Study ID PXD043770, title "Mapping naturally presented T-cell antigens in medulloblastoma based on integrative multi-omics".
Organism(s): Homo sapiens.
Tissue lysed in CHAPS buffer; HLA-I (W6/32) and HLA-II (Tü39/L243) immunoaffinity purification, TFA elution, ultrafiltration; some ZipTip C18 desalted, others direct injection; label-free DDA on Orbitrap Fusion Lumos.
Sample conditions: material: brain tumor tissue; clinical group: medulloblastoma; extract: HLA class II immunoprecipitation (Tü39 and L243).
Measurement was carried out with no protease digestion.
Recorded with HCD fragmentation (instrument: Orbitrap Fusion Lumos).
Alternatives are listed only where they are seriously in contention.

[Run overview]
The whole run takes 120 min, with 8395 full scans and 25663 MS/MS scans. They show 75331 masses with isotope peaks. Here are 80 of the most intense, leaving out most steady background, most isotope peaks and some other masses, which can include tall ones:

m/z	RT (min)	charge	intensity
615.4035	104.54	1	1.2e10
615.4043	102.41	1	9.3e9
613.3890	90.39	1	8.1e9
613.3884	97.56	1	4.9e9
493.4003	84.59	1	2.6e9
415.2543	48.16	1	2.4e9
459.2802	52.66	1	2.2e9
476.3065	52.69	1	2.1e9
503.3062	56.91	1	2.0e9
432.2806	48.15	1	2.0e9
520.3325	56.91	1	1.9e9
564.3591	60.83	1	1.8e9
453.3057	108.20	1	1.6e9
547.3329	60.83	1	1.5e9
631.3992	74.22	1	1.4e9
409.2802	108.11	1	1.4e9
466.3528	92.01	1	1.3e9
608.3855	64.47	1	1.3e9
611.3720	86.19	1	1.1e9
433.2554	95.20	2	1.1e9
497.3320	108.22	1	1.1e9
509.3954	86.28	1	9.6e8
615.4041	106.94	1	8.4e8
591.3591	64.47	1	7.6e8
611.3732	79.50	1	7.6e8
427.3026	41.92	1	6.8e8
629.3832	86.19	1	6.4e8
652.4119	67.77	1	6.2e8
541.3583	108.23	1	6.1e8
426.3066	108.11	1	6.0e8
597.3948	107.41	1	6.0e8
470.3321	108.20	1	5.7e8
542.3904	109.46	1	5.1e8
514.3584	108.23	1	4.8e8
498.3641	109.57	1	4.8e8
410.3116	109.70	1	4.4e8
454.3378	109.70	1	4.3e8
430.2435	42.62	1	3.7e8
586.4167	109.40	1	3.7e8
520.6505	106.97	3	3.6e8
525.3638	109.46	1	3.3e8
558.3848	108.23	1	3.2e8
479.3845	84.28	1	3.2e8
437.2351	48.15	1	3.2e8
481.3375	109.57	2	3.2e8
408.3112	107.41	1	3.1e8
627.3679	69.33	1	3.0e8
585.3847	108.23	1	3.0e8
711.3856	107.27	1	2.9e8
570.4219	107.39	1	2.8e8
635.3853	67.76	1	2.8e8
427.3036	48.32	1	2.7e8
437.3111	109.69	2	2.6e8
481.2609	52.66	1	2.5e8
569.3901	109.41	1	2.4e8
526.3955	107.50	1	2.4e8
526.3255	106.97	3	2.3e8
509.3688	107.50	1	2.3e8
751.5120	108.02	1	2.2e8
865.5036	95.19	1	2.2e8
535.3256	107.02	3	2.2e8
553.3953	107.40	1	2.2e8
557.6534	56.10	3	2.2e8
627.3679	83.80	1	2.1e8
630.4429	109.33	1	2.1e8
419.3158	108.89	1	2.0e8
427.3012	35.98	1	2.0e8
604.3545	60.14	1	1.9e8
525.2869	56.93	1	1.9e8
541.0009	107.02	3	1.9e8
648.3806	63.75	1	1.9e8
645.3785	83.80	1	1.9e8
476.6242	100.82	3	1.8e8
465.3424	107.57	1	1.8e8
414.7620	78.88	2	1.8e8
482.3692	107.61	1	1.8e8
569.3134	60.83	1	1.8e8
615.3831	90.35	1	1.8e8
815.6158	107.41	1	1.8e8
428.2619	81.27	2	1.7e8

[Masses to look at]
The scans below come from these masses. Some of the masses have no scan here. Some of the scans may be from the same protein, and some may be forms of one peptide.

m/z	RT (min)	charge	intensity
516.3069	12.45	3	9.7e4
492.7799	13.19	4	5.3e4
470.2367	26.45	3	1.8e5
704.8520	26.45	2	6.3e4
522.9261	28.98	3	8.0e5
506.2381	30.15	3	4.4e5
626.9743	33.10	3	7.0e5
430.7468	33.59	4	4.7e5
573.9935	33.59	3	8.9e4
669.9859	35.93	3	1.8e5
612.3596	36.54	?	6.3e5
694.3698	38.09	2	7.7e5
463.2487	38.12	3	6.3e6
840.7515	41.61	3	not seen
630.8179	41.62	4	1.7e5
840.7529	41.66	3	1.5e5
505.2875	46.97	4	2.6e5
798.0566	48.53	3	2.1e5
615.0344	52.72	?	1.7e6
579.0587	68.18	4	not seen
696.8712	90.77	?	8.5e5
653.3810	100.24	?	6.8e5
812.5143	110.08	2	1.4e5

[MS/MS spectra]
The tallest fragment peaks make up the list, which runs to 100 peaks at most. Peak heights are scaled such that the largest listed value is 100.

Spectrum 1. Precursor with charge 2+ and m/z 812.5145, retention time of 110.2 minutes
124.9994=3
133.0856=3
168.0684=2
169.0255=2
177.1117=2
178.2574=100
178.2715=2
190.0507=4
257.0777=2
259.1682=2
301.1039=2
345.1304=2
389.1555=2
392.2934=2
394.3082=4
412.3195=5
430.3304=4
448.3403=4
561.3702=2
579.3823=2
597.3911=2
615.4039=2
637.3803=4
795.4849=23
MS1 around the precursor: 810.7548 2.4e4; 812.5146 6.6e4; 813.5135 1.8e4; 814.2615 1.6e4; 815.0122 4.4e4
Leading candidate: no peptide assigned

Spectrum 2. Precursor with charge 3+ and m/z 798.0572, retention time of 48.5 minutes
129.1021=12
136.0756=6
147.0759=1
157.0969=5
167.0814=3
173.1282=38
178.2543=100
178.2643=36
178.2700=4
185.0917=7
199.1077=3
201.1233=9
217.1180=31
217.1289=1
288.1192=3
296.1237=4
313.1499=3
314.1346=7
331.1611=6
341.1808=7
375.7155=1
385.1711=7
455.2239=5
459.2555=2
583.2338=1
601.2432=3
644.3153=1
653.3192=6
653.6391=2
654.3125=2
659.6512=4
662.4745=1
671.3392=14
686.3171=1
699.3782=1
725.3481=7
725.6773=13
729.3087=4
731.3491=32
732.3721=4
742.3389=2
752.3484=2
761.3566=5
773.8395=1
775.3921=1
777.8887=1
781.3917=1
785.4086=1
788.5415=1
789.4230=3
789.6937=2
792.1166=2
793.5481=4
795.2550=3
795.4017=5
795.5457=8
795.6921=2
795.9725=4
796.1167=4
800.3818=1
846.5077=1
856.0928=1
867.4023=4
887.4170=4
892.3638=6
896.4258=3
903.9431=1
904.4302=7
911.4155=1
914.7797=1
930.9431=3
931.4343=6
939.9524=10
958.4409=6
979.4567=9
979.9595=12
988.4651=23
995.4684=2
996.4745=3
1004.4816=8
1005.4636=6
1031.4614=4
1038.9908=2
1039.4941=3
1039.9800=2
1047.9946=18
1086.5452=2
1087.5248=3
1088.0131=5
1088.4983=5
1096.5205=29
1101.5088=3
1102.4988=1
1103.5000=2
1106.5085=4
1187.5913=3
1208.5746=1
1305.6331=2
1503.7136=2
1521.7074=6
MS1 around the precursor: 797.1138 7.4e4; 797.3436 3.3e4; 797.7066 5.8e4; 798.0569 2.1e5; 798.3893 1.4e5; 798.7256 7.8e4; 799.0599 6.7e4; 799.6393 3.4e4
Leading candidate: SLPSEASEQYLTKASEPDKNPT
Probability correct: 0.99
Fragment annotation: 136.0756: Imm-Y; 173.1282: a2; 199.1077: y2-H2O; 201.1233: b2; 217.1180: y2; 288.1192: int(SEA); 313.1499: y3-H2O; 314.1346: y3-NH3; 331.1611: y3; 341.1808: int(PDK); 385.1711: int(PSEA); 455.2239: int(PDKN); 459.2555: y4; 601.2432: int(PSEASE); 653.3192: y6-H2O; 654.3125: b7-H2O; 671.3392: y6; 731.3491: y20³⁺; 732.3721: y13²⁺; 800.3818: y7; 887.4170: y8; 904.4302: y16²⁺; 911.4155: b9-H2O; 930.9431: y17-H2O²⁺; 931.4343: y17-NH3²⁺; 939.9524: y17²⁺; 958.4409: y9; 995.4684: y18-H2O²⁺; 1004.4816: y18²⁺; 1038.9908: y19-H2O²⁺; 1039.4941: y19-NH3²⁺; 1047.9946: y19²⁺; 1086.5452: y10; 1087.5248: y20-H2O²⁺; 1088.0131: y20-NH3²⁺; 1096.5205: y20²⁺; 1187.5913: y11

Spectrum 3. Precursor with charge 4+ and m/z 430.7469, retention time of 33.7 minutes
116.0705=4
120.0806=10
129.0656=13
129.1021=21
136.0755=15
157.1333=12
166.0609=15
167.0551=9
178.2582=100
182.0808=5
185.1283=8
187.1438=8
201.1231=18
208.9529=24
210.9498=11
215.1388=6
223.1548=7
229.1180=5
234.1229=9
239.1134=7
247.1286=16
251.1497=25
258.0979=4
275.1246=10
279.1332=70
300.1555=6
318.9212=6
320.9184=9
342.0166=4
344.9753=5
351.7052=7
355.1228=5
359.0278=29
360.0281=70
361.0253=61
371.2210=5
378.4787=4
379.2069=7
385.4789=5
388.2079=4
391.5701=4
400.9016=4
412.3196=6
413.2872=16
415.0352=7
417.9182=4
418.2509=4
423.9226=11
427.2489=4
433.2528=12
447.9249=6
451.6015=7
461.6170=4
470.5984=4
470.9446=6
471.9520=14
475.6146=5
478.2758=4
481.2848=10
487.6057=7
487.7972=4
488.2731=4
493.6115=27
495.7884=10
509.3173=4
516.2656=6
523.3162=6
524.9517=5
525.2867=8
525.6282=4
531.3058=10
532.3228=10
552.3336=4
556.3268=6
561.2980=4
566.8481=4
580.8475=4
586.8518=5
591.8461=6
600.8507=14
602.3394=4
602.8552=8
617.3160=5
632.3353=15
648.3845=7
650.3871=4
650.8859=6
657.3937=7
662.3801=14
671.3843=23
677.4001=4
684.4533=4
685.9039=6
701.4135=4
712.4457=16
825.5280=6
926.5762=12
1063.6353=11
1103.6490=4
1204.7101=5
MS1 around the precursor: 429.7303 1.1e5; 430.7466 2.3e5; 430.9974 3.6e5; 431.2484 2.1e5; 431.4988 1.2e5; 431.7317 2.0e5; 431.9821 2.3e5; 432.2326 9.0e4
Leading candidate: GAIHHTISVRVKAAPY
Probability correct: 0.99
Fragment annotation: 129.0656: b2; 136.0755: Imm-Y; 182.0808: y1; 279.1332: y2; 300.1555: b6-H2O²⁺; 379.2069: b4; 388.2079: int(IHH); 447.9249: y12³⁺; 481.2848: b14³⁺; 488.2731: a5; 493.6115: y13³⁺; 495.7884: y9²⁺; 516.2656: b5; 531.3058: y14³⁺; 552.3336: y10²⁺; 602.8552: y11²⁺; 617.3160: b6; 650.3871: b12²⁺; 650.8859: b12²⁺ M+1; 662.3801: y12-H2O²⁺; 671.3843: y12²⁺; 685.9039: b13²⁺; 1103.6490: y10; 1204.7101: y11

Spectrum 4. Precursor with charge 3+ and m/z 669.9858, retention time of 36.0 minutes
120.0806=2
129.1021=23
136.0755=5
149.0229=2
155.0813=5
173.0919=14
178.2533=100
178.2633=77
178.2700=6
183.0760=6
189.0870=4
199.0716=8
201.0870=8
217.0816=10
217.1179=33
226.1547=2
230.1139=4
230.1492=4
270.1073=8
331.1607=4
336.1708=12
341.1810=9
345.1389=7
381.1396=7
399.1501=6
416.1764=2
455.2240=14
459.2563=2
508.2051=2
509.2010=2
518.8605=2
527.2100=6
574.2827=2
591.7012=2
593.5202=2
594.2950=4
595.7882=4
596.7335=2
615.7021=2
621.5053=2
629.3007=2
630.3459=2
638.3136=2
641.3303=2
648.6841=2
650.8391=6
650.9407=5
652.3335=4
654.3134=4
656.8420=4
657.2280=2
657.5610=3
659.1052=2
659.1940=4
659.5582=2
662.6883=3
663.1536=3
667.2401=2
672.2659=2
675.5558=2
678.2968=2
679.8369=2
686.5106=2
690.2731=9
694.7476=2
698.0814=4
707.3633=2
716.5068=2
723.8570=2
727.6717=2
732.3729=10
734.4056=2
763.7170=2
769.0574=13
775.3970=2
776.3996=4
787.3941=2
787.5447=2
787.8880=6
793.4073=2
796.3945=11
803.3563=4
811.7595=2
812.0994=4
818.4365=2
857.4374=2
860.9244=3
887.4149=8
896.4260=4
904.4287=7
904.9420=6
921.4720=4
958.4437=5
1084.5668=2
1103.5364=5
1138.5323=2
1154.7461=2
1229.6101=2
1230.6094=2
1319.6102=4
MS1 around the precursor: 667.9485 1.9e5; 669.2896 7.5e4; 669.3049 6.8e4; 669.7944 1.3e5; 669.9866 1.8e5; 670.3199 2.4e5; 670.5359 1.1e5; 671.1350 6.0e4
Compared with scan 2, the neutral mass is about 384.21 Da lighter. The peaks in common include that scan's y2, y3, y4, y8, y9, y13²⁺ and y16²⁺.
Leading candidate: EASEQYLTKASEPDKNPT
Probability correct: 0.99
Fragment annotation: 136.0755: Imm-Y; 173.0919: a2; 183.0760: b2-H2O; 201.0870: b2; 217.1179: y2; 270.1073: b3-H2O; 331.1607: y3; 336.1708: y6²⁺; 341.1810: int(PDK); 345.1389: int(SEQ); 399.1501: b4-H2O; 416.1764: int(ASEQ); 455.2240: int(PDKN); 459.2563: y4; 508.2051: int(SEQY); 527.2100: b5-H2O; 574.2827: y5; 594.2950: y11²⁺; 595.7882: b11-H2O²⁺; 650.8391: y12²⁺; 654.3134: y6-NH3; 690.2731: b6-H2O; 723.8570: y13-NH3²⁺; 732.3729: y13²⁺; 787.3941: y14-H2O²⁺; 787.8880: y14-NH3²⁺; 796.3945: y14²⁺; 803.3563: b7-H2O; 860.9244: y15²⁺; 887.4149: y8; 896.4260: b16²⁺; 904.4287: y16²⁺; 958.4437: y9; 1103.5364: b10-H2O; 1319.6102: b12-H2O

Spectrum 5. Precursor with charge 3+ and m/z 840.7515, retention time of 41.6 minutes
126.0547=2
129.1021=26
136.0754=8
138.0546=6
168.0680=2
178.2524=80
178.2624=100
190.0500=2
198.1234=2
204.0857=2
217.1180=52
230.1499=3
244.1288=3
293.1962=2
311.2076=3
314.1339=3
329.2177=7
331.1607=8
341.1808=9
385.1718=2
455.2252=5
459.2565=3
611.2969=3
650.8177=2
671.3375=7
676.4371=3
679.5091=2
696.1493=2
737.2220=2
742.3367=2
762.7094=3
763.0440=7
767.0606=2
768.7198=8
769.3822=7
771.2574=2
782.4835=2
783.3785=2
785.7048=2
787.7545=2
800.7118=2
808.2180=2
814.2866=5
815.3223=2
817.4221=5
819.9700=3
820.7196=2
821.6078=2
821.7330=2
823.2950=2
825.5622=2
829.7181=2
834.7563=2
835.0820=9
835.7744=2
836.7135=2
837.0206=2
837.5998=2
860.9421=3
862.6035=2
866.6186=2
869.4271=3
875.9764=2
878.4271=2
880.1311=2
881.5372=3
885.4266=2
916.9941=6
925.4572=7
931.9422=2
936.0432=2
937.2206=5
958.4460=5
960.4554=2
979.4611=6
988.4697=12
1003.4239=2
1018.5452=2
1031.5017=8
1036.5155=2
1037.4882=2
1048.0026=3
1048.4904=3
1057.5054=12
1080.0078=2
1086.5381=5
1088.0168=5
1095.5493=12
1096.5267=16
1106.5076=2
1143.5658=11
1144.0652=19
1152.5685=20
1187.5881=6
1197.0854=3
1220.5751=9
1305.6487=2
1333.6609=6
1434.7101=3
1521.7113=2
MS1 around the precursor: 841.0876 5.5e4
Against scan 2, the neutral mass is about 128.08 Da heavier. Shared peaks include scan 2's y3, y4, y6, y9, y10, y11, y19²⁺ and y20²⁺.
Leading candidate: KSLPSEASEQYLTKASEPDKNPT
Probability correct: 0.99
Fragment annotation: 136.0754: Imm-Y; 198.1234: b2-H2O; 217.1180: y2; 311.2076: b3-H2O; 314.1339: y3-NH3; 329.2177: b3; 331.1607: y3; 341.1808: int(PDK); 385.1718: int(PSEA); 455.2252: int(PDKN); 459.2565: y4; 671.3375: y6; 783.3785: b8-NH3; 817.4221: b15²⁺; 834.7563: p-H2O³⁺; 835.0820: p-NH3³⁺; 860.9421: b16²⁺; 925.4572: b17²⁺; 958.4460: y9; 1031.5017: b19²⁺; 1048.0026: y19²⁺; 1057.5054: b10; 1086.5381: y10; 1088.0168: y20-NH3²⁺; 1095.5493: b20²⁺; 1096.5267: y20²⁺; 1143.5658: b21-H2O²⁺; 1144.0652: b21-NH3²⁺; 1152.5685: b21²⁺; 1187.5881: y11; 1220.5751: b11; 1333.6609: b12; 1434.7101: b13

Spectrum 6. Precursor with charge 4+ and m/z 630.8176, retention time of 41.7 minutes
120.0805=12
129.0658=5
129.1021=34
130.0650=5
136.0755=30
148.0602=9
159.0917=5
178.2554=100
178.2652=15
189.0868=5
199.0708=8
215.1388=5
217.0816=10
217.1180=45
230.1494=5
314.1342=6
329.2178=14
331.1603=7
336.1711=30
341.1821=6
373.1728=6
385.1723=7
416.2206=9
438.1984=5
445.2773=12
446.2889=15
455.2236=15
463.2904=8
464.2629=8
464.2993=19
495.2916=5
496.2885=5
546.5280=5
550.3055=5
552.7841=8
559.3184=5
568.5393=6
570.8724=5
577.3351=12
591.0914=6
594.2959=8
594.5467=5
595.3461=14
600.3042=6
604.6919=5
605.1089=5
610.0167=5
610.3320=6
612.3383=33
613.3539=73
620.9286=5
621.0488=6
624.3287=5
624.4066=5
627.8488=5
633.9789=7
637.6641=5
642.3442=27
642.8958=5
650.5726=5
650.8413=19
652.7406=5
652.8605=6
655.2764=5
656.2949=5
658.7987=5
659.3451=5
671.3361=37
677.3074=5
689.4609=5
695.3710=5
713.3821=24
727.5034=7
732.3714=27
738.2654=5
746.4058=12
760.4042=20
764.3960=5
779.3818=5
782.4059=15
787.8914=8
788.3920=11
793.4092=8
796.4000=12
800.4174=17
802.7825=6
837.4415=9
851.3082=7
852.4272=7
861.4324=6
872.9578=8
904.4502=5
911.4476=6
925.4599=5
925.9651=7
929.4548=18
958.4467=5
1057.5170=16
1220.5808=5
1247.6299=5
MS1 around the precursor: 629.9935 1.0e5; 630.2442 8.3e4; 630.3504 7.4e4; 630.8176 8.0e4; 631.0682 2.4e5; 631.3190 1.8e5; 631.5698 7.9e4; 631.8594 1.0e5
The same neutral mass as scan 5, at another charge and at about the same time. Recurring here: scan 5's b3, b10, b11, b17²⁺, y2, y3, y6 and y9.
Leading candidate: KSLPSEASEQYLTKASEPDKNPT
Probability correct: 0.99
Fragment annotation: 136.0755: Imm-Y; 217.1180: y2; 314.1342: y3-NH3; 329.2178: b3; 331.1603: y3; 336.1711: y6²⁺; 341.1821: int(PDK); 385.1723: int(PSEA); 455.2236: int(PDKN); 495.2916: b5-H2O; 594.2959: y11²⁺; 624.3287: b6-H2O; 642.3442: b6; 650.8413: y12²⁺; 671.3361: y6; 695.3710: b7-H2O; 713.3821: b7; 732.3714: y13²⁺; 782.4059: b8-H2O; 787.8914: y14-NH3²⁺; 788.3920: y14-NH3²⁺ M+1; 796.4000: y14²⁺; 800.4174: b8; 852.4272: b16-NH3²⁺; 911.4476: b9-H2O; 925.4599: b17²⁺; 925.9651: b17²⁺ M+1; 929.4548: b9; 958.4467: y9; 1057.5170: b10; 1220.5808: b11

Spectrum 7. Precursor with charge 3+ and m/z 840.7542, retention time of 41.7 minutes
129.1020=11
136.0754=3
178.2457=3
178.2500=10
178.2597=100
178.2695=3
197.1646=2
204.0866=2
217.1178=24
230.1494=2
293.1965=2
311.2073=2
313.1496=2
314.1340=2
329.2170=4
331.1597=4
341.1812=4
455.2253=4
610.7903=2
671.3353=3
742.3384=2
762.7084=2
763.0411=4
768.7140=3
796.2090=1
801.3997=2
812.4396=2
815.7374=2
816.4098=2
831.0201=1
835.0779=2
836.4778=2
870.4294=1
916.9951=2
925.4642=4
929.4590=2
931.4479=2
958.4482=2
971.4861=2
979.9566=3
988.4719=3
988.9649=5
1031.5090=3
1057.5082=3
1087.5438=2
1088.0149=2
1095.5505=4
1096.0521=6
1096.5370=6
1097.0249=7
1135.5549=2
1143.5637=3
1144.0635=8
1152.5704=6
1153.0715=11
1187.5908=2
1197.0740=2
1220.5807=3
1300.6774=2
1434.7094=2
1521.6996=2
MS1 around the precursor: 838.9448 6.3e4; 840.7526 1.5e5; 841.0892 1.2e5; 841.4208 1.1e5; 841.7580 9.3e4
Same neutral mass as scan 6, in a different charge state and at about the same time. Recurring here: scan 6's b9, b10, b11, b17²⁺, y2, y3, y6 and y9.
Leading candidate: KSLPSEASEQYLTKASEPDKNPT
Probability correct: 0.99
Fragment annotation: 136.0754: Imm-Y; 217.1178: y2; 311.2073: b3-H2O; 313.1496: y3-H2O; 314.1340: y3-NH3; 329.2170: b3; 331.1597: y3; 341.1812: int(PDK); 455.2253: int(PDKN); 610.7903: b11²⁺; 671.3353: y6; 835.0779: p-NH3³⁺; 925.4642: b17²⁺; 929.4590: b9; 931.4479: y17-NH3²⁺; 958.4482: y9; 1031.5090: b19²⁺; 1057.5082: b10; 1088.0149: y20-NH3²⁺; 1095.5505: b20²⁺; 1096.0521: b20²⁺ M+1; 1143.5637: b21-H2O²⁺; 1144.0635: b21-NH3²⁺; 1152.5704: b21²⁺; 1153.0715: y21²⁺; 1187.5908: y11; 1220.5807: b11; 1300.6774: y12; 1434.7094: b13

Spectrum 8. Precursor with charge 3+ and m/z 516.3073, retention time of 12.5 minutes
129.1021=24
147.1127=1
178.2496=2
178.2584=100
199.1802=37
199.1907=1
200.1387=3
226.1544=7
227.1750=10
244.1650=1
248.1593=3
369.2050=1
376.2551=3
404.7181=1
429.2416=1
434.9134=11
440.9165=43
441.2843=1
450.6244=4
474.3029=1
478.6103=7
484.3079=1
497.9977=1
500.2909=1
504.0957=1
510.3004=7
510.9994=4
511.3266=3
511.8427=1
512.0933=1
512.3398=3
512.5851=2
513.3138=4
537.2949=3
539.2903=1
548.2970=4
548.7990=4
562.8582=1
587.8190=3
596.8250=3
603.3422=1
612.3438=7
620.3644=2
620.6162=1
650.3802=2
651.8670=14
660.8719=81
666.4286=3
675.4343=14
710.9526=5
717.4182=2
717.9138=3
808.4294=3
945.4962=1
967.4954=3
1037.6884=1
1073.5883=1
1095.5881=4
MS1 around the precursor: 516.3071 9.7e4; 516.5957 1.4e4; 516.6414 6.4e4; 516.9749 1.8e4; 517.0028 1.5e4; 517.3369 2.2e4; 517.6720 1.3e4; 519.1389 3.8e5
Leading candidate: LLPKKTESHHKTK
Probability correct: 0.99
Fragment annotation: 129.1021: y1-H2O; 147.1127: y1; 199.1802: a2; 226.1544: int(PK); 227.1750: b2; 248.1593: y2; 369.2050: y6²⁺; 376.2551: y3; 440.9165: y11³⁺; 478.6103: y12³⁺; 510.3004: p-H2O³⁺; 513.3138: y4; 539.2903: y9-H2O²⁺; 548.2970: y9²⁺; 548.7990: y9²⁺ M+1; 603.3422: y10-H2O²⁺; 612.3438: y10²⁺; 651.8670: y11-H2O²⁺; 660.8719: y11²⁺; 717.4182: y12²⁺; 717.9138: y12²⁺ M+1; 967.4954: y8; 1095.5881: y9

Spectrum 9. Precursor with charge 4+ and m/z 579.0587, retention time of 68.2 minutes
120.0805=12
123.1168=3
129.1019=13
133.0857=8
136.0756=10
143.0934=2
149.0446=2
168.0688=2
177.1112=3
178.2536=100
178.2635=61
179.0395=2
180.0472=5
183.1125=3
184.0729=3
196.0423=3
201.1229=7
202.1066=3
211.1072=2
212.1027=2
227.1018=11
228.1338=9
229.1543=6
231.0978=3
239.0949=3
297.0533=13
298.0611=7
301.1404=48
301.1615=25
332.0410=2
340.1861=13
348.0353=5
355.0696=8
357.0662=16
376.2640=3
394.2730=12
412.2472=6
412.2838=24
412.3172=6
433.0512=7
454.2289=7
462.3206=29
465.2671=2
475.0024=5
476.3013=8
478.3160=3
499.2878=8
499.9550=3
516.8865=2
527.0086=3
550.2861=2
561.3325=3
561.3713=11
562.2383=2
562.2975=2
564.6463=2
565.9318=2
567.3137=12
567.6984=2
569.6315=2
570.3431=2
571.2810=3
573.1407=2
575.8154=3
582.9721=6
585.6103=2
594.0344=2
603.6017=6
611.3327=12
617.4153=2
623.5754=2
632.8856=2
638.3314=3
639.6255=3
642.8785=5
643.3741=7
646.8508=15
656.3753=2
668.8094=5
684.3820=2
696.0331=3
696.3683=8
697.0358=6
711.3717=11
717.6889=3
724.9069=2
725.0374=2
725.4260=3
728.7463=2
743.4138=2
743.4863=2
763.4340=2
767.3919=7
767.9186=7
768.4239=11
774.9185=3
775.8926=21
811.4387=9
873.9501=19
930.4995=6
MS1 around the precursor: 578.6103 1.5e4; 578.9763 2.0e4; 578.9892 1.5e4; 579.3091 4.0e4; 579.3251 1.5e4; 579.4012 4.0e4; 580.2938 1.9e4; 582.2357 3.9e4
Leading candidate: INPELPVEEAAEDYAKKLRQ
Probability correct: 0.90
Fragment annotation: 136.0756: Imm-Y; 211.1072: b2-NH3; 228.1338: b2; 454.2289: b4; 550.2861: b5-NH3; 567.3137: b5; 575.8154: y9²⁺; 582.9721: y15³⁺; 611.3327: y10²⁺; 638.3314: y11-NH3²⁺; 646.8508: y11²⁺; 696.0331: y18³⁺; 696.3683: y18³⁺ M+1; 711.3717: y12²⁺; 743.4863: y6; 763.4340: b7; 775.8926: y13²⁺; 873.9501: y15²⁺; 930.4995: y16²⁺

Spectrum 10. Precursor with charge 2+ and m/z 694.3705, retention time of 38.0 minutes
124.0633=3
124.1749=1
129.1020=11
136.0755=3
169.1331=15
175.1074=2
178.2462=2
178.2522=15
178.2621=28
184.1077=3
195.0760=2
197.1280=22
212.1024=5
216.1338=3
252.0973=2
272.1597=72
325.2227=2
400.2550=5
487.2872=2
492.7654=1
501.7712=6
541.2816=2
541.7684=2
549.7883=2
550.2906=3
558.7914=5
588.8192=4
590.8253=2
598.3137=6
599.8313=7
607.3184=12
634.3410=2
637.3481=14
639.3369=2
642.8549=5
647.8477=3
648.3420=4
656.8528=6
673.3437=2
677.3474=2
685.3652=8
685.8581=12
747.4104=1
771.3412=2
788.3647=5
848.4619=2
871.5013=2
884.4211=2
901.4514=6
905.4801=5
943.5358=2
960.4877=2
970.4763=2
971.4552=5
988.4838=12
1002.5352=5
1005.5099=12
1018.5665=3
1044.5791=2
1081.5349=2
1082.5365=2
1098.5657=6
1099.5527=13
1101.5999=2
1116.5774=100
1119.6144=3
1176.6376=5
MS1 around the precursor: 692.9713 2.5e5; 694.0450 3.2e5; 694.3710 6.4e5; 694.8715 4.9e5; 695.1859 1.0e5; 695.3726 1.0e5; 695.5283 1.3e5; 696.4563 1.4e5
Leading candidate: NPGTFRDLSKPVG
Probability correct: 0.99
Fragment annotation: 169.1331: int(PV-CO); 175.1074: y2; 184.1077: a2; 195.0760: b2-NH3; 197.1280: int(PV); 212.1024: b2; 216.1338: int(SK); 252.0973: b3-NH3; 272.1597: y3; 325.2227: int(KPV); 400.2550: y4; 487.2872: y5; 549.7883: b10-H2O²⁺; 550.2906: b10-H2O²⁺ M+1; 558.7914: b10²⁺; 588.8192: y11²⁺; 598.3137: b11-H2O²⁺; 607.3184: b11²⁺; 637.3481: y12²⁺; 647.8477: b12-H2O²⁺; 648.3420: b12-NH3²⁺; 656.8528: b12²⁺; 673.3437: b6; 685.3652: p-H2O²⁺; 685.8581: p-NH3²⁺; 771.3412: b7-NH3; 788.3647: b7; 871.5013: y8; 884.4211: b8-NH3; 901.4514: b8; 960.4877: a9; 970.4763: b9-H2O; 971.4552: b9-NH3; 988.4838: b9; 1018.5665: y9; 1098.5657: b10-H2O; 1099.5527: b10-NH3; 1101.5999: y10-H2O; 1116.5774: b10; 1119.6144: y10; 1176.6376: y11

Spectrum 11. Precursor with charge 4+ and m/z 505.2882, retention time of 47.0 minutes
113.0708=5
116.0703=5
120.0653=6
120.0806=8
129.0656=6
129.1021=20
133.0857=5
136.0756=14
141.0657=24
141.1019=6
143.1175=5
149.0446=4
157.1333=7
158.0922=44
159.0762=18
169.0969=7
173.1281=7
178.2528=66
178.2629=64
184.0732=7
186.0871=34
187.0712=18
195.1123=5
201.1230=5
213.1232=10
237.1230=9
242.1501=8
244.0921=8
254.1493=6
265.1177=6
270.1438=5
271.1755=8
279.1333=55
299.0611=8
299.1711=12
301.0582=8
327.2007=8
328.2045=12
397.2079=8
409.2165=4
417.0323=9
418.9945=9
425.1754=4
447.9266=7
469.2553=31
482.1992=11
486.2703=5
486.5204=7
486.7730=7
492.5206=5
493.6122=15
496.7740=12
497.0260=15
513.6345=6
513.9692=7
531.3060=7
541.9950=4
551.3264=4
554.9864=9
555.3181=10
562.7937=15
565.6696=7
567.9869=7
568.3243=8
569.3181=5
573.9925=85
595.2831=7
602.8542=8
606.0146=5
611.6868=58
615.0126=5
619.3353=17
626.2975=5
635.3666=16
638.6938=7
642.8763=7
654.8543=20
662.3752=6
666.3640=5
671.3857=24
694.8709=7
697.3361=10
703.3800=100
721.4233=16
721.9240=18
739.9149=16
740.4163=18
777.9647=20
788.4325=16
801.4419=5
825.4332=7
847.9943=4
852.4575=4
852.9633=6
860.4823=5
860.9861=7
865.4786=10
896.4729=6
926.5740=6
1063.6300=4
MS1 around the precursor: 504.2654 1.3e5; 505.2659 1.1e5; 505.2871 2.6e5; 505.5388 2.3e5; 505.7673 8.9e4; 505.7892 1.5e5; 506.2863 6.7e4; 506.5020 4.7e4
Relative to scan 3, this peptide measures about 298.17 Da heavier. The peaks in common include scan 3's y2, y11²⁺, y12²⁺, y12³⁺, y13³⁺ and y14³⁺.
Leading candidate: NALGAIHHTISVRVKAAPY
Probability correct: 0.95
Fragment annotation: 136.0756: Imm-Y; 158.0922: a2; 186.0871: b2; 242.1501: int(ALG); 271.1755: a3; 279.1333: y2; 299.1711: b3; 409.2165: b5-H2O; 447.9266: y12³⁺; 493.6122: y13³⁺; 531.3060: y14³⁺; 554.9864: y15³⁺; 555.3181: y15³⁺ M+1; 573.9925: y16³⁺; 602.8542: y11²⁺; 611.6868: y17³⁺; 635.3666: y18³⁺; 662.3752: y12-H2O²⁺; 671.3857: y12²⁺; 739.9149: y13²⁺; 740.4163: y13²⁺ M+1; 860.4823: y16²⁺; 860.9861: y16²⁺ M+1
Another precursor seems to contribute: GEGAGAGLPALDLAKAQREHG (4+), giving 187.0712: b2; 244.0921: b3; 626.2975: y5; 697.3361: y6; 825.4332: y7; 896.4729: y8

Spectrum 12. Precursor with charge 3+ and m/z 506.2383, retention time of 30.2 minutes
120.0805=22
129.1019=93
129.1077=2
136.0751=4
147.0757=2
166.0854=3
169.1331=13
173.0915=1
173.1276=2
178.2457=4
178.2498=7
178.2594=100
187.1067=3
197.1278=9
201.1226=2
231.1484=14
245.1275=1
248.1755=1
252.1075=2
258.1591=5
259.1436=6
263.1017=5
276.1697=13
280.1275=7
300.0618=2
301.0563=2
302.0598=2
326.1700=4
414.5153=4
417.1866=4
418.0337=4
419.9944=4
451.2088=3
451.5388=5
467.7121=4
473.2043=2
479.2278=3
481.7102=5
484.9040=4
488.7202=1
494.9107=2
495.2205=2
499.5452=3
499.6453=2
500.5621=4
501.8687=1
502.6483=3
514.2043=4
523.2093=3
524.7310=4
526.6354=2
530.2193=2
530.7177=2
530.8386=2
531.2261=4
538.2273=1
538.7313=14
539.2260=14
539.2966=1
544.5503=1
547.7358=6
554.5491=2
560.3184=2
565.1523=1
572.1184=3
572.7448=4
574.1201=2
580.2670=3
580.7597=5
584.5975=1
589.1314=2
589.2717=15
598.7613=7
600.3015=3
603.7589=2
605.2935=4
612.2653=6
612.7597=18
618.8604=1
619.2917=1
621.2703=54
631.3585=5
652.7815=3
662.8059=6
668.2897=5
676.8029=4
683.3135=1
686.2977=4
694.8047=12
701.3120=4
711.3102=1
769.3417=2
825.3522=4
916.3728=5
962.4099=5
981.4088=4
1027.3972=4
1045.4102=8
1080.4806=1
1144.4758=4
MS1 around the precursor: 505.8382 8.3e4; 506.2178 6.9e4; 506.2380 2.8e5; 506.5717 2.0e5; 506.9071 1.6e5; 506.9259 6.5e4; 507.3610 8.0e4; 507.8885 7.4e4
Leading candidate: KFPVEM[+15.9949]THNHNF
Probability correct: 0.99
Fragment annotation: 120.0805: Imm-F; 166.0854: y1; 248.1755: a2; 258.1591: b2-H2O; 259.1436: b2-NH3; 263.1017: y2-NH3; 276.1697: b2; 280.1275: y2; 326.1700: int(PVE); 414.5153: y10³⁺; 417.1866: y3; 473.2043: int(PVEM[+15.9949]); 484.9040: p-CH4SO³⁺; 500.5621: p-NH3³⁺; 514.2043: y4-NH3; 523.2093: y8²⁺; 531.2261: y4; 572.7448: y9²⁺; 589.2717: y10-CH4SO²⁺; 612.2653: y10-H2O²⁺; 612.7597: y10-NH3²⁺; 619.2917: b10²⁺; 621.2703: y10²⁺; 662.8059: y11-CH4SO²⁺; 668.2897: y5; 686.2977: y11-NH3²⁺; 694.8047: y11²⁺; 711.3102: int(PVEM[+15.9949]TH); 769.3417: y6; 916.3728: y7; 981.4088: y8-CH4SO; 1027.3972: y8-H2O; 1045.4102: y8; 1080.4806: y9-CH4SO; 1144.4758: y9

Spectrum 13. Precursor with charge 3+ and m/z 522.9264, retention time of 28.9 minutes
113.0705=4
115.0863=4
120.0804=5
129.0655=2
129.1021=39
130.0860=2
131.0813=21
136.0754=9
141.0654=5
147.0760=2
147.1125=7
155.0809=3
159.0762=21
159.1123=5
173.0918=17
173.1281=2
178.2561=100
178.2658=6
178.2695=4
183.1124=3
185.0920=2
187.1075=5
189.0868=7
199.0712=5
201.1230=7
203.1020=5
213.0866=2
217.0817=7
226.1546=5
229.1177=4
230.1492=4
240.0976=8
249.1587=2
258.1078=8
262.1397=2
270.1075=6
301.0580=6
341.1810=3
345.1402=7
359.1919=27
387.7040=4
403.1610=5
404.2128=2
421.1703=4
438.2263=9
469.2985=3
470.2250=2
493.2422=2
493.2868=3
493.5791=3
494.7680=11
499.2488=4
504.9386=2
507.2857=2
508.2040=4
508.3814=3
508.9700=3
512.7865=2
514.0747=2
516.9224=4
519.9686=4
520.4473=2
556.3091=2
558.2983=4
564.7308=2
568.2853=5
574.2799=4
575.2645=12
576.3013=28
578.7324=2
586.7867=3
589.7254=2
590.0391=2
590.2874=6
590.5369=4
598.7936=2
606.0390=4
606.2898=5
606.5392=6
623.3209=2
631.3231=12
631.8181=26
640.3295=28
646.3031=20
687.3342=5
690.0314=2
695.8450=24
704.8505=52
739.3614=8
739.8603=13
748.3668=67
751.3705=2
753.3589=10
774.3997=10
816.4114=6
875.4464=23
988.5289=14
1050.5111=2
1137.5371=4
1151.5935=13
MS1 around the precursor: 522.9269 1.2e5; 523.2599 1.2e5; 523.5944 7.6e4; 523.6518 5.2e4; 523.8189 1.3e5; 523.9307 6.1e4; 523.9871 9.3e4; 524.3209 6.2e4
Leading candidate: ASEQYLTKASEPDK
Probability correct: 0.99
Fragment annotation: 129.1021: y1-H2O; 130.0860: y1-NH3; 131.0813: a2; 136.0754: Imm-Y; 141.0654: b2-H2O; 147.1125: y1; 159.0762: b2; 185.0920: int(PD-CO); 189.0868: int(SE-CO); 199.0712: int(SE-H2O); 213.0866: int(PD); 217.0817: int(SE); 230.1492: int(TK); 240.0976: int(EQ-H2O); 258.1078: int(EQ); 262.1397: y2; 270.1075: b3-H2O; 341.1810: y3-H2O; 345.1402: int(SEQ); 359.1919: y3; 387.7040: y7²⁺; 403.1610: int(EQY-H2O); 421.1703: int(EQY); 438.2263: y8²⁺; 470.2250: y4-H2O; 494.7680: y9²⁺; 499.2488: y13³⁺; 508.2040: int(SEQY); 516.9224: p-H2O³⁺; 575.2645: y5; 576.3013: y10²⁺; 631.3231: y11-H2O²⁺; 631.8181: y11-NH3²⁺; 640.3295: y11²⁺; 646.3031: y6; 695.8450: y12-H2O²⁺; 704.8505: y12²⁺; 739.3614: y13-H2O²⁺; 739.8603: y13-NH3²⁺; 748.3668: y13²⁺; 774.3997: y7; 875.4464: y8; 988.5289: y9; 1151.5935: y10

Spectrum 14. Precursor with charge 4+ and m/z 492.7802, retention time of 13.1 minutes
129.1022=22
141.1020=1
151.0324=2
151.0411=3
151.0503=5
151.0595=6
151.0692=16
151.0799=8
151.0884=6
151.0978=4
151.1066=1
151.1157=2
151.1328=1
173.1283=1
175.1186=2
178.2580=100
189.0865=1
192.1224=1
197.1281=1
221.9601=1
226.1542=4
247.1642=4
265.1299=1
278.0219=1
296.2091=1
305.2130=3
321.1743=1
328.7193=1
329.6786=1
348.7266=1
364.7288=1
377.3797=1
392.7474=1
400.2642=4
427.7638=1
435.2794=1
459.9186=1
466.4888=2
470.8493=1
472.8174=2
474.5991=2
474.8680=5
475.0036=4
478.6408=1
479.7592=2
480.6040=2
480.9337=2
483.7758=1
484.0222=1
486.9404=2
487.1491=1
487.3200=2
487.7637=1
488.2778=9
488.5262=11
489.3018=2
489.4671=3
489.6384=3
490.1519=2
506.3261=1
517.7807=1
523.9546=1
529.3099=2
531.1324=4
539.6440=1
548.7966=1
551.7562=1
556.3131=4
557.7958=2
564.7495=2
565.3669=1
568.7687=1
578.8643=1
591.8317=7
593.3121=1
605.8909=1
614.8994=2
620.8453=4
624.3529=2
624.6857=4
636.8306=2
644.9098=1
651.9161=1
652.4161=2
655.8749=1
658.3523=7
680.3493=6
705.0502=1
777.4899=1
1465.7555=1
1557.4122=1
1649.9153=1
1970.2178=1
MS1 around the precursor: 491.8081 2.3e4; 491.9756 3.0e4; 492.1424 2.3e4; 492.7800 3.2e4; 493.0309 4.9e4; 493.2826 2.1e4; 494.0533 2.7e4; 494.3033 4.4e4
Leading candidate: PKRKVSSAEGAAKEEPKR
Probability correct: 0.99
Fragment annotation: 175.1186: y1; 192.1224: y3-NH3²⁺; 226.1542: b2; 247.1642: b4-NH3²⁺; 296.2091: b5-H2O²⁺; 305.2130: b5²⁺; 329.6786: y5²⁺; 348.7266: b6²⁺; 400.2642: y3; 427.7638: b8²⁺; 480.6040: b14³⁺; 480.9337: b14³⁺ M+1; 483.7758: b9-NH3²⁺; 488.2778: p-H2O⁴⁺; 488.5262: p-NH3⁴⁺; 529.3099: y4; 548.7966: y10-H2O²⁺; 556.3131: b11²⁺; 557.7958: y10²⁺; 591.8317: b12²⁺; 593.3121: y11²⁺; 624.3529: y17³⁺; 624.6857: y17³⁺ M+1; 636.8306: y12²⁺; 655.8749: b13²⁺; 658.3523: y5; 680.3493: y13²⁺

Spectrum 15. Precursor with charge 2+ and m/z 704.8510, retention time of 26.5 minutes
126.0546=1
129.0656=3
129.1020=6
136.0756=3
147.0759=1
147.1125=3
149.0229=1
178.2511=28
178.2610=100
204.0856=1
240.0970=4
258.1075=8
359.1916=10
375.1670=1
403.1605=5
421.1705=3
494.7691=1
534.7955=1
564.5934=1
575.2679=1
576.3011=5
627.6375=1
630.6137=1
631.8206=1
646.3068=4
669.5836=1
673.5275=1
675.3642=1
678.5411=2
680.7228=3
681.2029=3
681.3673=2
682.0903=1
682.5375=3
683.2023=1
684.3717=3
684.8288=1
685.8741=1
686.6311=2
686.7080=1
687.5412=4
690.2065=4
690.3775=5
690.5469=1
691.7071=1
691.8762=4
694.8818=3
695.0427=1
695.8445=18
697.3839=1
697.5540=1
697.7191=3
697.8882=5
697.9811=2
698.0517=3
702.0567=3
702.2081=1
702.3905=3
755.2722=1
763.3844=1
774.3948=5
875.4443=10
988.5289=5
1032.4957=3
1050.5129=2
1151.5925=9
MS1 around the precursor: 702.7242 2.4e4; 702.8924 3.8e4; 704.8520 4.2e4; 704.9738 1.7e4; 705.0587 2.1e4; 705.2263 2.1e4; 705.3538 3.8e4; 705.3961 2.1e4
Compared with scan 13, this peptide measures about 158.07 Da lighter. The peaks in common include scan 13's y5, y6, y7, y8, y9, y9²⁺, y10 and y10²⁺.
Leading candidate: EQYLTKASEPDK
Probability correct: 0.99
Fragment annotation: 129.1020: y1-H2O; 136.0756: Imm-Y; 147.1125: y1; 240.0970: b2-H2O; 258.1075: b2; 359.1916: y3; 403.1605: b3-H2O; 421.1705: b3; 494.7691: y9²⁺; 575.2679: y5; 576.3011: y10²⁺; 631.8206: y11-NH3²⁺; 646.3068: y6; 695.8445: p-H2O²⁺; 774.3948: y7; 875.4443: y8; 988.5289: y9; 1032.4957: b9-H2O; 1050.5129: b9; 1151.5925: y10

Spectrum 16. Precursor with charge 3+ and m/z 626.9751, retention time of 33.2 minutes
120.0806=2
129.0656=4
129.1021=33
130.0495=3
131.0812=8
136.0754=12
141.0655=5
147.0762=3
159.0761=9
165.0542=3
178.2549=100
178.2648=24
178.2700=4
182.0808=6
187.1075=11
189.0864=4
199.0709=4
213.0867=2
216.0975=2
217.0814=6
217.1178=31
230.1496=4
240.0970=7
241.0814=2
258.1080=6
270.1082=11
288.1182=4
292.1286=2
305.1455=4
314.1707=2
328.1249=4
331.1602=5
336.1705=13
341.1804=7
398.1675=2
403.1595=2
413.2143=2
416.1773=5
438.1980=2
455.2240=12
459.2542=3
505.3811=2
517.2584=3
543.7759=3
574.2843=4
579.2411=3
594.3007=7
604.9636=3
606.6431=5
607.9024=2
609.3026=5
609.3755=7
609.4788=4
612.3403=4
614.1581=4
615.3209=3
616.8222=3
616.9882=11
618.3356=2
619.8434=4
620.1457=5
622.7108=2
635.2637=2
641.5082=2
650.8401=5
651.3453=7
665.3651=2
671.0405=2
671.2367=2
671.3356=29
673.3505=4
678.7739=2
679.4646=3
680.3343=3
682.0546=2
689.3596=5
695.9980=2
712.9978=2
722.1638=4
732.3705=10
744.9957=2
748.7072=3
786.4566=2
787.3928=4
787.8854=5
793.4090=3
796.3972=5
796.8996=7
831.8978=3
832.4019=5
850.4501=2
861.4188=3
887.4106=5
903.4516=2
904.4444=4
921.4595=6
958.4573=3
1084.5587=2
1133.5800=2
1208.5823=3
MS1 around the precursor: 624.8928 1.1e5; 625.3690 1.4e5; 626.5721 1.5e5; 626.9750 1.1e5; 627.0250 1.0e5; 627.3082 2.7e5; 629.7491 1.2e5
Against scan 4, the neutral mass is about 129.03 Da lighter. The peaks in common include that scan's y6²⁺, y8, y9, y11²⁺, y12²⁺, y13²⁺, y14²⁺ and y16²⁺. Moved by the same mass, divided by the ion's charge: that scan's b16²⁺ to 831.8978 (b15²⁺ here).
Leading candidate: ASEQYLTKASEPDKNPT
Probability correct: 0.99
Fragment annotation: 131.0812: a2; 136.0754: Imm-Y; 141.0655: b2-H2O; 159.0761: b2; 217.1178: y2; 270.1082: b3-H2O; 288.1182: b3; 331.1602: y3; 336.1705: y6²⁺; 341.1804: int(PDK); 398.1675: b4-H2O; 416.1773: b4; 455.2240: int(PDKN); 459.2542: y4; 543.7759: y10²⁺; 574.2843: y5; 579.2411: b5; 594.3007: y11²⁺; 650.8401: y12²⁺; 651.3453: y12²⁺ M+1; 671.3356: y6; 732.3705: y13²⁺; 787.3928: y14-H2O²⁺; 787.8854: y14-NH3²⁺; 796.3972: y14²⁺; 796.8996: y14²⁺ M+1; 831.8978: b15²⁺; 832.4019: b15²⁺ M+1; 887.4106: y8; 903.4516: b8-H2O; 904.4444: y16²⁺; 921.4595: b8; 958.4573: y9; 1208.5823: b11

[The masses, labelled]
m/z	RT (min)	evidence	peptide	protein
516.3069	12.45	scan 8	LLPKKTESHHKTK	H2AC14
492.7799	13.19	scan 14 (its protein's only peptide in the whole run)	PKRKVSSAEGAAKEEPKR	HMGN1 (rests on one peptide)
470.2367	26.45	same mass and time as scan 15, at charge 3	EQYLTKASEPDK	NRCAM
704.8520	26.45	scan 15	EQYLTKASEPDK	NRCAM
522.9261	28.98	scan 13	ASEQYLTKASEPDK	NRCAM
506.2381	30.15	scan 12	KFPVEM[+15.9949]THNHNF	SERPIND1
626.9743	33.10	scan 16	ASEQYLTKASEPDKNPT	NRCAM
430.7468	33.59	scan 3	GAIHHTISVRVKAAPY	NRCAM
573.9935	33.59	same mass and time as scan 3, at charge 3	GAIHHTISVRVKAAPY	NRCAM
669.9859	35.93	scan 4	EASEQYLTKASEPDKNPT	NRCAM
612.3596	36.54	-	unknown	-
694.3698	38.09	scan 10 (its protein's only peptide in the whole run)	NPGTFRDLSKPVG	NSMAF (rests on one peptide)
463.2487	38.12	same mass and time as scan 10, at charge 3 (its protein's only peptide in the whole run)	NPGTFRDLSKPVG	NSMAF (rests on one peptide)
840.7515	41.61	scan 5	KSLPSEASEQYLTKASEPDKNPT	NRCAM
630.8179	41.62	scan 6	KSLPSEASEQYLTKASEPDKNPT	NRCAM
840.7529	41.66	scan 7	KSLPSEASEQYLTKASEPDKNPT	NRCAM
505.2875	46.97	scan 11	NALGAIHHTISVRVKAAPY	NRCAM
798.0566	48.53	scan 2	SLPSEASEQYLTKASEPDKNPT	NRCAM
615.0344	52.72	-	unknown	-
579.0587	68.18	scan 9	INPELPVEEAAEDYAKKLRQ	PGLS
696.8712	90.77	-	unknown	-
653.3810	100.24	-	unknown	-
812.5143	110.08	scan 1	unknown	-

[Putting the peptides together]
- Scans 2, 3, 4, 5, 6, 7, 11, 13, 15 and 16: 8 peptides of Neuronal cell adhesion molecule (NRCAM, Q92823). These scans cover residues 344-362 and 729-751 of its 1304 residues.